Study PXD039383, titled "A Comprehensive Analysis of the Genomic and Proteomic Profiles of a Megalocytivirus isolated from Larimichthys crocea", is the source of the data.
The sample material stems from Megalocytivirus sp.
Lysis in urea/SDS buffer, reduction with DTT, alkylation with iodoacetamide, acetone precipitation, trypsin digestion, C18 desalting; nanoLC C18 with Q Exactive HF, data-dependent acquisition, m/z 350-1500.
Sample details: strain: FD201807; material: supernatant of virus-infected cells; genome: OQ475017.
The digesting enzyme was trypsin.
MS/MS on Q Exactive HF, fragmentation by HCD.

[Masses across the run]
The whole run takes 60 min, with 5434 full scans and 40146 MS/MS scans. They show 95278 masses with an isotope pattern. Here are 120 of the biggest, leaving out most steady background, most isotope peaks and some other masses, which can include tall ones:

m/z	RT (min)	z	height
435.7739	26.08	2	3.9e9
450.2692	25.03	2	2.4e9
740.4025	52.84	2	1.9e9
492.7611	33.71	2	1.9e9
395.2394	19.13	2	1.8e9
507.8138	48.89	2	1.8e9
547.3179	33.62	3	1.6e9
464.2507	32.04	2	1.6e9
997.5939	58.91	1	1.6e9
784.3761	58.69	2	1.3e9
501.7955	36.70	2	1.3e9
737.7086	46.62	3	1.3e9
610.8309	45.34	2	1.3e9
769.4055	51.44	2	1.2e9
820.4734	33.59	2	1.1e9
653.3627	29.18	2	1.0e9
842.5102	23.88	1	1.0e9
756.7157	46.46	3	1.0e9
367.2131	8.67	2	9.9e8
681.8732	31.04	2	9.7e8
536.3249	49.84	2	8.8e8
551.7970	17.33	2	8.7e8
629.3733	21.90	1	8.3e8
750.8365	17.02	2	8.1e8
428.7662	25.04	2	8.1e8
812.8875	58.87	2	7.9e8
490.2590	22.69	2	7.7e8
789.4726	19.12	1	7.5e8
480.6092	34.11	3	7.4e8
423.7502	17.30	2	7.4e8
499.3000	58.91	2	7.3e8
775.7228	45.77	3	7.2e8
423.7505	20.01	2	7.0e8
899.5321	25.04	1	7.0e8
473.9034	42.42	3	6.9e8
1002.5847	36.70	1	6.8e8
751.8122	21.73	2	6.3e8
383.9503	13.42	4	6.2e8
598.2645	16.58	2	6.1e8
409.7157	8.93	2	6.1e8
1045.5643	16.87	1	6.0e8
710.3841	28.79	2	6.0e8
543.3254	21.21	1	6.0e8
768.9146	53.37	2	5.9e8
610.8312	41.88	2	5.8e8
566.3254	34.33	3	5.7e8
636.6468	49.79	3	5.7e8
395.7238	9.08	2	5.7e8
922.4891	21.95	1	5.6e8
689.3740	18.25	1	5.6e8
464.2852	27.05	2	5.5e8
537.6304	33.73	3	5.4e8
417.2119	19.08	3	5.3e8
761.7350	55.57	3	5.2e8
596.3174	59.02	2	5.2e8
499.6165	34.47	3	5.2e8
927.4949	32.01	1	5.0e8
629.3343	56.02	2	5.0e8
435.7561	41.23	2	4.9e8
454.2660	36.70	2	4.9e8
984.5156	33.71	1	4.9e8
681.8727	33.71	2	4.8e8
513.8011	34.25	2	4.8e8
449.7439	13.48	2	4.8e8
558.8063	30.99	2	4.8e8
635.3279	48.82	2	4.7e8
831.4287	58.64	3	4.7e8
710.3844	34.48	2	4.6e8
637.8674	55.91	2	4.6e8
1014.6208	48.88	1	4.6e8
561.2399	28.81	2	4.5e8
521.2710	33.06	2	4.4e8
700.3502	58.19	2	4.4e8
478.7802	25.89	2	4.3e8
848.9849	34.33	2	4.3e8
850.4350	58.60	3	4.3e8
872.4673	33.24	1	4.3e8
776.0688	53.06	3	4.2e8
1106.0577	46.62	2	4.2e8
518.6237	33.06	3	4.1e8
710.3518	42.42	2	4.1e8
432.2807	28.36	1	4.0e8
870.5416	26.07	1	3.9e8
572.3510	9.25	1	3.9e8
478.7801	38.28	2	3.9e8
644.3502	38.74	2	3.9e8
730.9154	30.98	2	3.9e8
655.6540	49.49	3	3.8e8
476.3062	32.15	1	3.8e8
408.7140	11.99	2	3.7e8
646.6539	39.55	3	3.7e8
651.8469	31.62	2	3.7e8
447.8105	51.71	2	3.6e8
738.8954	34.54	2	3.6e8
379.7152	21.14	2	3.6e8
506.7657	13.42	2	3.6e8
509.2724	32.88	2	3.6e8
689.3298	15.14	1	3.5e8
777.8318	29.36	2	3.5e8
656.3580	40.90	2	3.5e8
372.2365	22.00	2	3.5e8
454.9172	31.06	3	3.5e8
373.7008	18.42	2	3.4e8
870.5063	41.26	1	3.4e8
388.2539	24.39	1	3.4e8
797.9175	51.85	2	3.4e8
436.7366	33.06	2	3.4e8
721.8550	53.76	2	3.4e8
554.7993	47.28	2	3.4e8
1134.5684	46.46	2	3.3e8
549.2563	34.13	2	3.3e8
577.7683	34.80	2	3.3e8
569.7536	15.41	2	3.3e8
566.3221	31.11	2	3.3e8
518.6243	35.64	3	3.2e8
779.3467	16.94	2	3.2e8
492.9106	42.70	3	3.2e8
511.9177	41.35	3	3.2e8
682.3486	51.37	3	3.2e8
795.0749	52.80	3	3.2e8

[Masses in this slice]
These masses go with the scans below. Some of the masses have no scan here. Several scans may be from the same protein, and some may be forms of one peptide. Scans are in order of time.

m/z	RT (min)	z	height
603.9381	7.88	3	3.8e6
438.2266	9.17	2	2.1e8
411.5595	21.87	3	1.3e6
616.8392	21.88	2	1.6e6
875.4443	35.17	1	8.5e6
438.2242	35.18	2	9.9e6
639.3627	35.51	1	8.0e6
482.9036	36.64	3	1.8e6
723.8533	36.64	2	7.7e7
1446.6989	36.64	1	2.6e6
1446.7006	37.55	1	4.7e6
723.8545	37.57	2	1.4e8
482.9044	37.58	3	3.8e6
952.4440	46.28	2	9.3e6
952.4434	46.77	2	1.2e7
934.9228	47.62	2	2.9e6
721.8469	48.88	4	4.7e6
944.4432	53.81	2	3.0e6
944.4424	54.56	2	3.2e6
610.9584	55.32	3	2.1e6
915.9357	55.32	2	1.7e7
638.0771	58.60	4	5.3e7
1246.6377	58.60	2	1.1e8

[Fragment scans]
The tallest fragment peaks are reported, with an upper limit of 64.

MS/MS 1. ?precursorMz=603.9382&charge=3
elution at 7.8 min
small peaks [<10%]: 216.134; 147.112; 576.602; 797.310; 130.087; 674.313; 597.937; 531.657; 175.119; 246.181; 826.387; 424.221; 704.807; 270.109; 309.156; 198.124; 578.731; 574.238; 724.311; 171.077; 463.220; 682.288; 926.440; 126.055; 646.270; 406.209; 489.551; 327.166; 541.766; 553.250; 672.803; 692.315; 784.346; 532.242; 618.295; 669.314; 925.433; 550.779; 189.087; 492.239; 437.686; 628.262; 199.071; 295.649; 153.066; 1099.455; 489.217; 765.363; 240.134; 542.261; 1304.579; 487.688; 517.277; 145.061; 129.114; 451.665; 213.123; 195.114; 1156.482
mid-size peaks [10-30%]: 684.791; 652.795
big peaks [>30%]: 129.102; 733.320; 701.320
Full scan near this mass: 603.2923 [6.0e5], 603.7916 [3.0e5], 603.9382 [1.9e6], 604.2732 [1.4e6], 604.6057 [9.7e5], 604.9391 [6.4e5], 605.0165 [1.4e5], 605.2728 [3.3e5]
Rank 1: ESKPPD[Carbamidomethyl]SSKDEC[Carbamidomethyl]M[Oxidation]VK [0.45]; or ESKPPDSSK[Carbamidomethyl]DEC[Carbamidomethyl]M[Oxidation]VK [0.20]; or other [0.35]
Annotated peaks (top candidate): y1-H2O = 129.10, y12++ = 733.32, y12-CH4SO++ = 701.32, y11++ = 684.79, y11-CH4SO++ = 652.80, y1 = 147.11, y6 = 797.31, y1-NH3 = 130.09, precursor-H2O+++ = 597.94, y2 = 246.18, b4-H2O = 424.22, y12-H2O++ = 724.31, y5 = 682.29, y12+++ 13C = 489.55, b3-H2O = 327.17, y4 = 553.25, y5-CH4SO = 618.30, int PPD[Carbamidomethyl]SSK = 669.31, a2 = 189.09, b2-H2O = 199.07, y9 = 1099.46, y12+++ = 489.22, y11-CH4SO = 1304.58

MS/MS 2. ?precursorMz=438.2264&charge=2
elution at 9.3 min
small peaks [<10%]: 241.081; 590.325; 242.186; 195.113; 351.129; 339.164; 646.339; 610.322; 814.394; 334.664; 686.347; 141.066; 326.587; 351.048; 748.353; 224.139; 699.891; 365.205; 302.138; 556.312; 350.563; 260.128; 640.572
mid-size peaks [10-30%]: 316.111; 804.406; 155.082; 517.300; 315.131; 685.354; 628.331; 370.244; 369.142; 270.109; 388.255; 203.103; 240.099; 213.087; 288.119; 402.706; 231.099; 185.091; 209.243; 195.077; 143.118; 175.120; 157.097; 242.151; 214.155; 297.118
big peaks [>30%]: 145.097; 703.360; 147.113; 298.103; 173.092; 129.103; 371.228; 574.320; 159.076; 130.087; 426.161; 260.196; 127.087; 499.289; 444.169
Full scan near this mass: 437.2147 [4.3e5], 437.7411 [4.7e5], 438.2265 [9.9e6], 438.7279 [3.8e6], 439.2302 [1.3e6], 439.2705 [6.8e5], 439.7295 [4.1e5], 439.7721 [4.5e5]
Rank 1: ATEE[Carbamidomethyl]QLK [0.55]; or ATE[Carbamidomethyl]EQLK [0.20]; or other [0.25]
Annotated peaks (top candidate): a2 = 145.10, y5 = 703.36, y1 = 147.11, int EE[Carbamidomethyl]-H2O = 298.10, b2 = 173.09, y1-H2O = 129.10, y3-NH3 = 371.23, y4 = 574.32, y1-NH3 = 130.09, int EE[Carbamidomethyl]Q-H2O = 426.16, y2 = 260.20, int EE[Carbamidomethyl]Q = 444.17, int EE[Carbamidomethyl] = 316.11, y6 = 804.41, b2-H2O = 155.08, int E[Carbamidomethyl]Q = 315.13, y5-H2O = 685.35, y3-H2O = 370.24, y3 = 388.26, int TE-CO = 203.10, int TE-H2O = 213.09, int EE[Carbamidomethyl]-CO = 288.12, y6++ = 402.71, int TE = 231.10, int QL = 242.15, int QL-CO = 214.16, int E[Carbamidomethyl]Q-H2O = 297.12, y2-H2O = 242.19, b3 = 302.14, y4-H2O = 556.31

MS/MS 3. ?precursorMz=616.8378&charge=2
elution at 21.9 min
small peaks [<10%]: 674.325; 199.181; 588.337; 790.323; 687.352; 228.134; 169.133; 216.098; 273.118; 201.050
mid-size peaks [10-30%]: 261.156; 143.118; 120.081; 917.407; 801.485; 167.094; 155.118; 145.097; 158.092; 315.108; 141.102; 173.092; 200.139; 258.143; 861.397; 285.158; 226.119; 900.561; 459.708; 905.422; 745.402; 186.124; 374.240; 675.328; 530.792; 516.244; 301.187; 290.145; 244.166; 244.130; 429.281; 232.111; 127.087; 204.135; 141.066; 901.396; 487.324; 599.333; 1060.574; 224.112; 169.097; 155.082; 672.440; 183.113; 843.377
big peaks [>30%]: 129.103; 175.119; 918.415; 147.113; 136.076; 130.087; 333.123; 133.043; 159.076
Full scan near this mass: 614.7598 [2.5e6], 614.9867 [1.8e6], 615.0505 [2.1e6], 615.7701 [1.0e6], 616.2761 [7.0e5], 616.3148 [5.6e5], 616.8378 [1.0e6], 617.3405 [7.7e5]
Rank 1: ATC[Carbamidomethyl]VEK[Carbamidomethyl]ILNK [0.80]; or ATC[Carbamidomethyl]VE[Carbamidomethyl]KILNK [0.10]
Annotated peaks (top candidate): y1-H2O = 129.10, y1 = 147.11, y1-NH3 = 130.09, b3 = 333.12, C(cam) immonium = 133.04, y2 = 261.16, y6 = 801.49, a2 = 145.10, b3-H2O = 315.11, b2 = 173.09, y3 = 374.24, y8++ = 530.79, y2-NH3 = 244.13, y4 = 487.32, y8 = 1060.57, b2-H2O = 155.08, y5 = 672.44

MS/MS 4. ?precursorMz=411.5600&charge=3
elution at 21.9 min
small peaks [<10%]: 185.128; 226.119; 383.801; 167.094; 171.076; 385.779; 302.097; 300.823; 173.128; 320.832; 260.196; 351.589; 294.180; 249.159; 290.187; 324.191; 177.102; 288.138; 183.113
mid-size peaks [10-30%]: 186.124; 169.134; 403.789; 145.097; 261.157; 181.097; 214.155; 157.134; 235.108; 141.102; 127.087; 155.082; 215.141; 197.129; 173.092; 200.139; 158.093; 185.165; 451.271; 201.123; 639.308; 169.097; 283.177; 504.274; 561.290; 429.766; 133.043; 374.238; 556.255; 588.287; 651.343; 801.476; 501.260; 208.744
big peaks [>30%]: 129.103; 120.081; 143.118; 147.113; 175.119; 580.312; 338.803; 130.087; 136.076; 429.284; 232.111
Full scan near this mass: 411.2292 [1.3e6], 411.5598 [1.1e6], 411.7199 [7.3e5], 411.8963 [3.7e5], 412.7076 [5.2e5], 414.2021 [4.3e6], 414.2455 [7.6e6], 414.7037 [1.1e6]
Rank 1: ATC[Carbamidomethyl]VE[Carbamidomethyl]KILNK [0.30]; or ATC[Carbamidomethyl]VEK[Carbamidomethyl]ILNK [0.10]; or other [0.60]
Annotated peaks (top candidate): y1-H2O = 129.10, y1 = 147.11, y1-NH3 = 130.09, a2 = 145.10, y2 = 261.16, b2-H2O = 155.08, b2 = 173.09, C(cam) immonium = 133.04, y3 = 374.24, y6 = 801.48

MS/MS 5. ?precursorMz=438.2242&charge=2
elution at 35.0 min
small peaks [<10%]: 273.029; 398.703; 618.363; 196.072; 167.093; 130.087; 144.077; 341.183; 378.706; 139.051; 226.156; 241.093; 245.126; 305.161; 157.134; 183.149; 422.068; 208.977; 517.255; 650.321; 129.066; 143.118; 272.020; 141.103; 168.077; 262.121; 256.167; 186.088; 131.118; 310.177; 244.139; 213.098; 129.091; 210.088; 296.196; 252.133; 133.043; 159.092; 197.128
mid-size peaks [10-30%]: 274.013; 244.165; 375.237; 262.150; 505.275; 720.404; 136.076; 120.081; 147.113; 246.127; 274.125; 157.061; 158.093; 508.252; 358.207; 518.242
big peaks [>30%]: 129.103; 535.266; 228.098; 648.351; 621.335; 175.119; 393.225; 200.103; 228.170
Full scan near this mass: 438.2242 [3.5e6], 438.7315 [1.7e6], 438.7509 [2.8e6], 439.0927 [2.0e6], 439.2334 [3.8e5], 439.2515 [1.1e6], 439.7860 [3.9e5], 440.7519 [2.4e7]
Rank 1: [Formyl]-AGALC[Carbamidomethyl]LSR [0.90]
Annotated peaks: y4 = 535.27, b3 = 228.10, y5 = 648.35, y1 = 175.12, a3 = 200.10, y3 = 375.24, y2 = 262.15, b2 = 157.06, y1-NH3 = 158.09, y3-NH3 = 358.21, y4-NH3 = 518.24, b4 = 341.18, b2-H2O = 139.05, y2-NH3 = 245.13, y4-H2O = 517.26, a2 = 129.07, y2-H2O = 244.14, b3-H2O = 210.09, C(cam) immonium = 133.04

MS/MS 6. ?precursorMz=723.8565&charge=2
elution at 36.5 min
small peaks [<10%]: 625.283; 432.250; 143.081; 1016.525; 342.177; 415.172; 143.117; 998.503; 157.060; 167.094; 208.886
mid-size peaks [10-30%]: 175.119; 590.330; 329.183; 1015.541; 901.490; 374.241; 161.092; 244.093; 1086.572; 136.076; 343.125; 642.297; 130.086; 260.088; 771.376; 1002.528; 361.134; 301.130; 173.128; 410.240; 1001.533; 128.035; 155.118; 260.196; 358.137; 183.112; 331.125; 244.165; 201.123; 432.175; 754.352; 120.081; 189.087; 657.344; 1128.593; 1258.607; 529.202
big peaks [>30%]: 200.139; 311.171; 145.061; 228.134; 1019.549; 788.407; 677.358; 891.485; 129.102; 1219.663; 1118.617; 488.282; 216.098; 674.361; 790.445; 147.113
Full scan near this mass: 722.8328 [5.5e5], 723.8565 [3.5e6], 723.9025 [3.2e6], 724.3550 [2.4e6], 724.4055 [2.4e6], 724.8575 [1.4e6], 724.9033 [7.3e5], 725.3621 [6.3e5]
Rank 1: TSD[Carbamidomethyl]ANINWNNLK [0.90]
Annotated peaks: y6 = 788.41, y1-H2O = 129.10, y4 = 488.28, y5 = 674.36, y1 = 147.11, y8 = 1015.54, y7 = 901.49, y3 = 374.24, a2 = 161.09, y9 = 1086.57, b3-H2O = 343.13, y1-NH3 = 130.09, y6-NH3 = 771.38, b3 = 361.13, y2 = 260.20, int D[Carbamidomethyl]AN = 358.14, int SD[Carbamidomethyl]A = 331.13, b4 = 432.18, b2 = 189.09, y5-NH3 = 657.34, y10 = 1258.61, int NIN = 342.18, int NWN = 415.17, y8-NH3 = 998.50

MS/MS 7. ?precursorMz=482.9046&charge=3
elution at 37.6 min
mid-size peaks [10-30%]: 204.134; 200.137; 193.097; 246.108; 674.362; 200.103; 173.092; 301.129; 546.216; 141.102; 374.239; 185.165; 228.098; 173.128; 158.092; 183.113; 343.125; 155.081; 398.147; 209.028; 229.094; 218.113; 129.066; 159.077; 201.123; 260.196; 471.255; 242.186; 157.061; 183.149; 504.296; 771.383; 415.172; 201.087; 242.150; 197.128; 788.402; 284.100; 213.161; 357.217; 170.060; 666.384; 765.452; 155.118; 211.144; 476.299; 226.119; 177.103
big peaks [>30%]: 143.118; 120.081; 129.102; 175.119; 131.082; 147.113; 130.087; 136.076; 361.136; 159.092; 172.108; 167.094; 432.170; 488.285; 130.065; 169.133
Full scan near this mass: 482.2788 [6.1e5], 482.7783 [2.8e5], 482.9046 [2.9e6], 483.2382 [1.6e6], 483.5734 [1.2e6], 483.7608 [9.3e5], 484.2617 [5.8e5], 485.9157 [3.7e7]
The same neutral mass as scan 6, at another charge. A modification may sit on another residue here, which would move the fragments between the two sites. The peaks in common include that scan's b3, b4, y1, y2, y3, y4, y5 and y6.
Rank 1: [Carbamidomethyl]-TSDANINWNNLK [0.90]
Annotated peaks: y1-H2O = 129.10, a1 = 131.08, y1 = 147.11, y1-NH3 = 130.09, b3 = 361.14, W immonium = 159.09, b4 = 432.17, y4 = 488.29, b2 = 246.11, y5 = 674.36, b5 = 546.22, y3 = 374.24, b2-H2O = 228.10, b3-H2O = 343.13, a2 = 218.11, b1 = 159.08, y2 = 260.20, y4-NH3 = 471.26, y2-H2O = 242.19, y6-NH3 = 771.38, int NWN = 415.17, y6 = 788.40, y3-NH3 = 357.22

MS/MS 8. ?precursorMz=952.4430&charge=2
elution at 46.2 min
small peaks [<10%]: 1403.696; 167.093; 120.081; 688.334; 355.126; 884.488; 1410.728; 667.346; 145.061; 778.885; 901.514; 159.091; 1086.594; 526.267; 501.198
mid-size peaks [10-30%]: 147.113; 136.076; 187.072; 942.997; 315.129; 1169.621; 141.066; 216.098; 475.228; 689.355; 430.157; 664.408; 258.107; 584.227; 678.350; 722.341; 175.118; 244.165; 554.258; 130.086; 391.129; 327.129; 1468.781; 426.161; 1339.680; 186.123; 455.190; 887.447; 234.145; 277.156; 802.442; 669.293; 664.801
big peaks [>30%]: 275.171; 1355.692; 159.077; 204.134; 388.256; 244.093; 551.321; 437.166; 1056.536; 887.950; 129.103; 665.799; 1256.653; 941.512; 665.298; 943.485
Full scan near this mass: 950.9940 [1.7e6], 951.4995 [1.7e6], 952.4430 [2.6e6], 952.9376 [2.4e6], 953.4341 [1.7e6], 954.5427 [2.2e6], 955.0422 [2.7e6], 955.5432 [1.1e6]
Rank 1: [Carbamidomethyl]-GEADAM[Oxidation]SLDGGYLYIAGK [0.30]; or GE[Carbamidomethyl]ADAM[Oxidation]SLDGGYLYIAGK [0.30]; or GEAD[Carbamidomethyl]AM[Oxidation]SLDGGYLYIAGK [0.15]; or other [0.25]
Annotated peaks (top candidate): y3 = 275.17, int AD-CO = 159.08, y2 = 204.13, y4 = 388.26, b2 = 244.09, y5 = 551.32, y10 = 1056.54, y1-H2O = 129.10, y12 = 1256.65, y9 = 941.51, y1 = 147.11, Y immonium = 136.08, int AD = 187.07, b3 = 315.13, y11 = 1169.62, a2 = 216.10, b4 = 430.16, y6 = 664.41, int ADA = 258.11, y1-NH3 = 130.09, y2-H2O = 186.12, int YL = 277.16, y13 = 1403.70, y8 = 884.49, y14-CH4SO = 1410.73, b5 = 501.20

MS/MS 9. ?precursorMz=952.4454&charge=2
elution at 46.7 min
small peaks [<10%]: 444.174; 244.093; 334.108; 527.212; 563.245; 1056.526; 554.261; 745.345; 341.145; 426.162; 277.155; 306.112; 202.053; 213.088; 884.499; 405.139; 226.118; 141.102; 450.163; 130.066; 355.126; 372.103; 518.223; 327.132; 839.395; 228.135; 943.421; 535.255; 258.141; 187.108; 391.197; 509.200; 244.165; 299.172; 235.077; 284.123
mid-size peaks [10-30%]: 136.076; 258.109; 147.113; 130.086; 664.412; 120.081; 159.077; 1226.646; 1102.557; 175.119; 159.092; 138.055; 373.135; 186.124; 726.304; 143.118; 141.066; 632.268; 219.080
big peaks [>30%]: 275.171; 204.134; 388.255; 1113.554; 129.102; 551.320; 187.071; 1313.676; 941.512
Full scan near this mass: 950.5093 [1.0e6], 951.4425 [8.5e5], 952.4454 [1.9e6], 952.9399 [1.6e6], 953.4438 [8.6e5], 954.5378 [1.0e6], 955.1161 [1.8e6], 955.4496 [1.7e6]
Rank 1: GEADAM[Oxidation]SLD[Carbamidomethyl]GGYLYIAGK [0.75]; or other [0.25]
Annotated peaks: y3 = 275.17, y2 = 204.13, y4 = 388.26, y10 = 1113.55, y1-H2O = 129.10, y5 = 551.32, b2 = 187.07, y12 = 1313.68, y9 = 941.51, Y immonium = 136.08, b3 = 258.11, y1 = 147.11, y1-NH3 = 130.09, a2 = 159.08, y11 = 1226.65, b4 = 373.14, y2-H2O = 186.12, int AM[Oxidation] = 219.08, b5 = 444.17, int DAM[Oxidation] = 334.11, b6-CH4SO = 527.21, b5-H2O = 426.16, int YL = 277.16, int AM[Oxidation]S = 306.11, int D[Carbamidomethyl]GGY = 450.16, b4-H2O = 355.13, y2-NH3 = 187.11, int GGYL = 391.20, int M[Oxidation]S = 235.08

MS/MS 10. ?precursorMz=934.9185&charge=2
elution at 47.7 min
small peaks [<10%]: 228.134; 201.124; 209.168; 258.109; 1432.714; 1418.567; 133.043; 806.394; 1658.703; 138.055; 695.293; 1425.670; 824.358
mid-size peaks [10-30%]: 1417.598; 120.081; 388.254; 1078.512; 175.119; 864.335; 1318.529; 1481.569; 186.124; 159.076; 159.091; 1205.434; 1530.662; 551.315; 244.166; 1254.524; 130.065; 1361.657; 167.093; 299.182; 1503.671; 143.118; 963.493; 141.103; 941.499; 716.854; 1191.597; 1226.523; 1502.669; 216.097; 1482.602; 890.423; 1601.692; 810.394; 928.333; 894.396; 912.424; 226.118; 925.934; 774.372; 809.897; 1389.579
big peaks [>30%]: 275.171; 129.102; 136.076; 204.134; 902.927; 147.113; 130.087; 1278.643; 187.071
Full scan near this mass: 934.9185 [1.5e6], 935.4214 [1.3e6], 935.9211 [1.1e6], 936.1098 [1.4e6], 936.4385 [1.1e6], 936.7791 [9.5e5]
Rank 1: GEADAM[Oxidation]SLDGGYLYIAGK and a sodium ion in place of a proton (+21.982 Da), position not fixed by the fragments [0.90]
Annotated peaks: y3 = 275.17, y1-H2O = 129.10, Y immonium = 136.08, y2 = 204.13, precursor-CH4SO++ = 902.93, y1 = 147.11, y1-NH3 = 130.09, y12 = 1278.64, b2 = 187.07, y4 = 388.25, y10 = 1078.51, b9-CH4SO = 864.34, b13 = 1318.53, b14 = 1481.57, y2-H2O = 186.12, a2 = 159.08, b12 = 1205.43, b15-CH4SO = 1530.66, y5 = 551.32, b13-CH4SO = 1254.52, y9 = 941.50, y11 = 1191.60, b9 = 928.33, precursor-H2O++ = 925.93, int SL = 201.12, b3 = 258.11, y14-CH4SO = 1432.71, y13 = 1425.67

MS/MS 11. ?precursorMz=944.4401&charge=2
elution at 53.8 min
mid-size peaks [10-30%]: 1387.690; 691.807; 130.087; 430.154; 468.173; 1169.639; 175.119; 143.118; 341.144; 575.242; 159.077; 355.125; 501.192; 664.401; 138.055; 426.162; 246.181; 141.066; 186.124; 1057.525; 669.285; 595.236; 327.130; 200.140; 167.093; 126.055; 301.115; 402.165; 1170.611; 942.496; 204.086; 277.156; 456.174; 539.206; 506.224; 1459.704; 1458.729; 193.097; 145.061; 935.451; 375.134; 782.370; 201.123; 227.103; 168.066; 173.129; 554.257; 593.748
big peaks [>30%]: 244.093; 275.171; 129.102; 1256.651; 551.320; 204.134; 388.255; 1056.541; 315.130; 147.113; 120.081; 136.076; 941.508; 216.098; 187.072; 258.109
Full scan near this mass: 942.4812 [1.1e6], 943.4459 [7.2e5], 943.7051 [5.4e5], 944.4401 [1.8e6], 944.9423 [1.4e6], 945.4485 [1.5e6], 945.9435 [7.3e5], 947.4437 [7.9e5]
Rank 1: [Carbamidomethyl]-GEADAMSLDGGYLYIAGK [0.30]; or GE[Carbamidomethyl]ADAMSLDGGYLYIAGK [0.30]; or GEAD[Carbamidomethyl]AMSLDGGYLYIAGK [0.10]; or other [0.30]
Annotated peaks (top candidate): b2 = 244.09, y3 = 275.17, y1-H2O = 129.10, y12 = 1256.65, y5 = 551.32, y2 = 204.13, y4 = 388.26, y10 = 1056.54, b3 = 315.13, y1 = 147.11, Y immonium = 136.08, y9 = 941.51, a2 = 216.10, int AD = 187.07, int ADA = 258.11, y13 = 1387.69, y1-NH3 = 130.09, b4 = 430.15, int AD-CO = 159.08, b5 = 501.19, y6 = 664.40, y2-H2O = 186.12, a4 = 402.17, int YL = 277.16, y14 = 1458.73, int SL = 201.12, int SL-CO = 173.13

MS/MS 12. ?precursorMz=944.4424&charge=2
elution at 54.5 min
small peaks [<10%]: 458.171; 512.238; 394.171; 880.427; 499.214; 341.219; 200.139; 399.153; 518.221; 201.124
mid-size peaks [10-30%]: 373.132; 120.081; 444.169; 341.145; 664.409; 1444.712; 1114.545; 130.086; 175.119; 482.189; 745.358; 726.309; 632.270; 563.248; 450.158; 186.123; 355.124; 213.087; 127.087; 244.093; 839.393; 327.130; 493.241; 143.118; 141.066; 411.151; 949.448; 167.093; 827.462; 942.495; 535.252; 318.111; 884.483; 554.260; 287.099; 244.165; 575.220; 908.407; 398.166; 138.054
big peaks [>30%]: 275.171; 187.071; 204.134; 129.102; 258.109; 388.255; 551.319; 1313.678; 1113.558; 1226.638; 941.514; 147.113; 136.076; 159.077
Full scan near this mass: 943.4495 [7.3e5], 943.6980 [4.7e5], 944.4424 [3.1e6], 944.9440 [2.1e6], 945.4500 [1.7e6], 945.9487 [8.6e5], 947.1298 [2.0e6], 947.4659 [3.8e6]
Against scan 10, the neutral mass is about 19.05 Da heavier. Recurring here: scan 10's b2, b3, y1, y2, y3, y4, y5 and y9. Moved by the same mass: that scan's y13 to 1444.71.
Rank 1: GEADAMSLD[Carbamidomethyl]GGYLYIAGK [0.90]
Annotated peaks: y3 = 275.17, b2 = 187.07, y2 = 204.13, y1-H2O = 129.10, b3 = 258.11, y4 = 388.26, y5 = 551.32, y12 = 1313.68, y10 = 1113.56, y11 = 1226.64, y9 = 941.51, y1 = 147.11, Y immonium = 136.08, a2 = 159.08, b4 = 373.13, b5 = 444.17, y6 = 664.41, y13 = 1444.71, y1-NH3 = 130.09, int D[Carbamidomethyl]GGY = 450.16, y2-H2O = 186.12, b4-H2O = 355.12, y7 = 827.46, int DAM = 318.11, y8 = 884.48, int D[Carbamidomethyl]GG = 287.10, b6 = 575.22, int SL = 201.12

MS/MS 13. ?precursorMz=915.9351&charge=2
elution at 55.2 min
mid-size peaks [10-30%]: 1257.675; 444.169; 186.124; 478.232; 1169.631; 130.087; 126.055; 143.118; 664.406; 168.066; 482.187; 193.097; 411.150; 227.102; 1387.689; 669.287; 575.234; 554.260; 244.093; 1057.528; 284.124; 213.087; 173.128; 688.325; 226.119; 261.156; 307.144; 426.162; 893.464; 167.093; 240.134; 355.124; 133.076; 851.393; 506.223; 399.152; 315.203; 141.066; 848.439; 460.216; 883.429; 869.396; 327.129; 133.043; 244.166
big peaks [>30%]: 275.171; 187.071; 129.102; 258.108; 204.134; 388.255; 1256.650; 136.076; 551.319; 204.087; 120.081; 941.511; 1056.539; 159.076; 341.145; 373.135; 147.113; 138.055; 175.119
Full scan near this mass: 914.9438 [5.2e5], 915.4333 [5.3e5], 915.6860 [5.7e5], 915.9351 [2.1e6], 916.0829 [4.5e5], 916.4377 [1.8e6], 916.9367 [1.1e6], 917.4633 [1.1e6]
Relative to scan 12, the neutral mass is about 57.01 Da lighter. Shared peaks include that scan's b5, y1, y2, y3, y4, y5, y6 and y9. Shifted by that mass: that scan's y10 to 1056.54, y11 to 1169.63, y12 to 1256.65, y13 to 1387.69.
Rank 1: GEADAMSLDGGYLYIAGK [0.99]
Annotated peaks: y3 = 275.17, b2 = 187.07, y1-H2O = 129.10, b3 = 258.11, y2 = 204.13, y4 = 388.26, y12 = 1256.65, Y immonium = 136.08, y5 = 551.32, y9 = 941.51, y10 = 1056.54, a2 = 159.08, b4 = 373.14, y1 = 147.11, b5 = 444.17, y2-H2O = 186.12, y11 = 1169.63, y1-NH3 = 130.09, y6 = 664.41, y13 = 1387.69, b5-H2O = 426.16, b4-H2O = 355.12

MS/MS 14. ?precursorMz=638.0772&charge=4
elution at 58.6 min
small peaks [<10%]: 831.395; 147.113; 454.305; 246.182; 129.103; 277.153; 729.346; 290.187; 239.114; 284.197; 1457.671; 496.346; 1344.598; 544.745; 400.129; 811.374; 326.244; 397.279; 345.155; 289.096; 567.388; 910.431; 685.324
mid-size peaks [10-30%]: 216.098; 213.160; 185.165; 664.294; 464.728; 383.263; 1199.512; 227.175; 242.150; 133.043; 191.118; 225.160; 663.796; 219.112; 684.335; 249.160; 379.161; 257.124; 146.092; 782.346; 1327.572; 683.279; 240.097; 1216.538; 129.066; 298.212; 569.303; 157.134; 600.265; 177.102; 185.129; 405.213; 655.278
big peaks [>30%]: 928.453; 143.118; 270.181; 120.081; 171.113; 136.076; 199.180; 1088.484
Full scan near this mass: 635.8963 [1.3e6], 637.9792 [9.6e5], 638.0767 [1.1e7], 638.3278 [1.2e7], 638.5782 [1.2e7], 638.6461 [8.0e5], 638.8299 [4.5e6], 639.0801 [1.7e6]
Rank 1: GLVLIAFSQYLQQC[Carbamidomethyl]PFDEH[Carbamidomethyl]VK [0.50]; or GLVLIAFSQYLQQC[Carbamidomethyl]PFDE[Carbamidomethyl]HVK [0.25]; or other [0.25]
Annotated peaks (top candidate): y7 = 928.45, a2 = 143.12, b3 = 270.18, F immonium = 120.08, b2 = 171.11, Y immonium = 136.08, int LI-CO = 199.18, y8 = 1088.48, int SQ = 216.10, int LV = 213.16, int LV-CO = 185.17, y10-NH3++ = 664.29, y7++ = 464.73, b4 = 383.26, y9-NH3 = 1199.51, int LI = 227.18, int LQ = 242.15, C(cam) immonium = 133.04, int AF-CO = 191.12, y10-H2O++ = 663.80, int AF = 219.11, y5 = 684.34, int YL-CO = 249.16, int SQY = 379.16, int QQ = 257.12, int PFDEH[Carbamidomethyl]V = 782.35, y10-NH3 = 1327.57, int PFDEH[Carbamidomethyl] = 683.28, y9 = 1216.54, int LIA = 298.21, y4 = 569.30, int IA-CO = 157.13, y9-NH3++ = 600.27, int IA = 185.13, int QYL = 405.21, y6 = 831.40, y1 = 147.11, y2 = 246.18, y1-H2O = 129.10, int YL = 277.15, y11++ = 729.35, y11 = 1457.67, b5 = 496.35, y10 = 1344.60, y8++ = 544.75, int LVL = 326.24, int VLIA = 397.28, int QC[Carbamidomethyl] = 289.10, b6 = 567.39, y16+++ = 685.32

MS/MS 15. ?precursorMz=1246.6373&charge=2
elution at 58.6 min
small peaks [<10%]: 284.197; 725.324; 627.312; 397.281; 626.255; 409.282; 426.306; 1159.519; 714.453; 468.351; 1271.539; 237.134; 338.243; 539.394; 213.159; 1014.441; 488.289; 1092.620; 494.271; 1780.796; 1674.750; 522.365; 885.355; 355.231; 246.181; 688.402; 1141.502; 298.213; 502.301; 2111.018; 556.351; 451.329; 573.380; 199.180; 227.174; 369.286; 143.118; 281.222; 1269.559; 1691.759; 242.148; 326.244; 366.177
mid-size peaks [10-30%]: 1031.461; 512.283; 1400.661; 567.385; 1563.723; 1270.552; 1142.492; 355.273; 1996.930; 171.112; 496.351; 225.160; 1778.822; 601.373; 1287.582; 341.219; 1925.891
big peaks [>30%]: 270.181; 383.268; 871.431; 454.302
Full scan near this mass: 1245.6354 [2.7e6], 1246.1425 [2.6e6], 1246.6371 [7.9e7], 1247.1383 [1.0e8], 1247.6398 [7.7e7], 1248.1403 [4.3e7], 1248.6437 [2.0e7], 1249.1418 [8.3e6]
Rank 1: GLVLIAFSQYLQQC[Carbamidomethyl]PFDEHVK [0.99]
Annotated peaks: b3 = 270.18, b4 = 383.27, y7 = 871.43, y8 = 1031.46, y4 = 512.28, y11 = 1400.66, b6 = 567.39, y12 = 1563.72, y10-NH3 = 1270.55, y9-NH3 = 1142.49, a4 = 355.27, y16 = 1996.93, b2 = 171.11, b5 = 496.35, y14 = 1778.82, y10 = 1287.58, y15 = 1925.89, int PFDEHV = 725.32, y5 = 627.31, int VLIA = 397.28, int PFDEH = 626.26, y9 = 1159.52, b7 = 714.45, a5 = 468.35, int HV = 237.13, a6 = 539.39, int LV = 213.16, y8-NH3 = 1014.44, b10 = 1092.62, y4-H2O = 494.27, y13-NH3 = 1674.75, y2 = 246.18, y9-H2O = 1141.50, int LIA = 298.21, int LI-CO = 199.18, int LI = 227.17, a2 = 143.12, y10-H2O = 1269.56, y13 = 1691.76, int LQ = 242.15, int LVL = 326.24, int EHV = 366.18

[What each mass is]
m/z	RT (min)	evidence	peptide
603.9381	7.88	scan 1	ESKPPD[Carbamidomethyl]SSKDEC[Carbamidomethyl]M[Oxidation]VK (only a guess)
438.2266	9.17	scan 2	ATEE[Carbamidomethyl]QLK (uncertain)
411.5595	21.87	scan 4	ATC[Carbamidomethyl]VE[Carbamidomethyl]KILNK (only a guess)
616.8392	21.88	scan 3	ATC[Carbamidomethyl]VEK[Carbamidomethyl]ILNK (site uncertain)
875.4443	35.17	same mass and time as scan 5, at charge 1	[Formyl]-AGALC[Carbamidomethyl]LSR
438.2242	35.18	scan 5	[Formyl]-AGALC[Carbamidomethyl]LSR
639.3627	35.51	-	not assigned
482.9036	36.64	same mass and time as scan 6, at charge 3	TSD[Carbamidomethyl]ANINWNNLK
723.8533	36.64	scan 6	TSD[Carbamidomethyl]ANINWNNLK
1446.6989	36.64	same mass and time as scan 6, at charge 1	TSD[Carbamidomethyl]ANINWNNLK
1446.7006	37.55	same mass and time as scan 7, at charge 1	[Carbamidomethyl]-TSDANINWNNLK
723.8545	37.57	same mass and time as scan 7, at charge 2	[Carbamidomethyl]-TSDANINWNNLK
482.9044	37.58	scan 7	[Carbamidomethyl]-TSDANINWNNLK
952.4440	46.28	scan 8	[Carbamidomethyl]-GEADAM[Oxidation]SLDGGYLYIAGK (only a guess)
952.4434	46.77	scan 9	GEADAM[Oxidation]SLD[Carbamidomethyl]GGYLYIAGK (uncertain)
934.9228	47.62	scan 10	GEADAM[Oxidation]SLDGGYLYIAGK with a sodium ion in place of a proton (+21.982 Da); the site is not settled
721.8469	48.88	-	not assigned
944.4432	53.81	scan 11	[Carbamidomethyl]-GEADAMSLDGGYLYIAGK (only a guess)
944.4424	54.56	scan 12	GEADAMSLD[Carbamidomethyl]GGYLYIAGK
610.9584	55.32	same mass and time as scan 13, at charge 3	GEADAMSLDGGYLYIAGK
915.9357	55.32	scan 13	GEADAMSLDGGYLYIAGK
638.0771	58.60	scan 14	GLVLIAFSQYLQQC[Carbamidomethyl]PFDEH[Carbamidomethyl]VK (only a guess)
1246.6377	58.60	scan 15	GLVLIAFSQYLQQC[Carbamidomethyl]PFDEHVK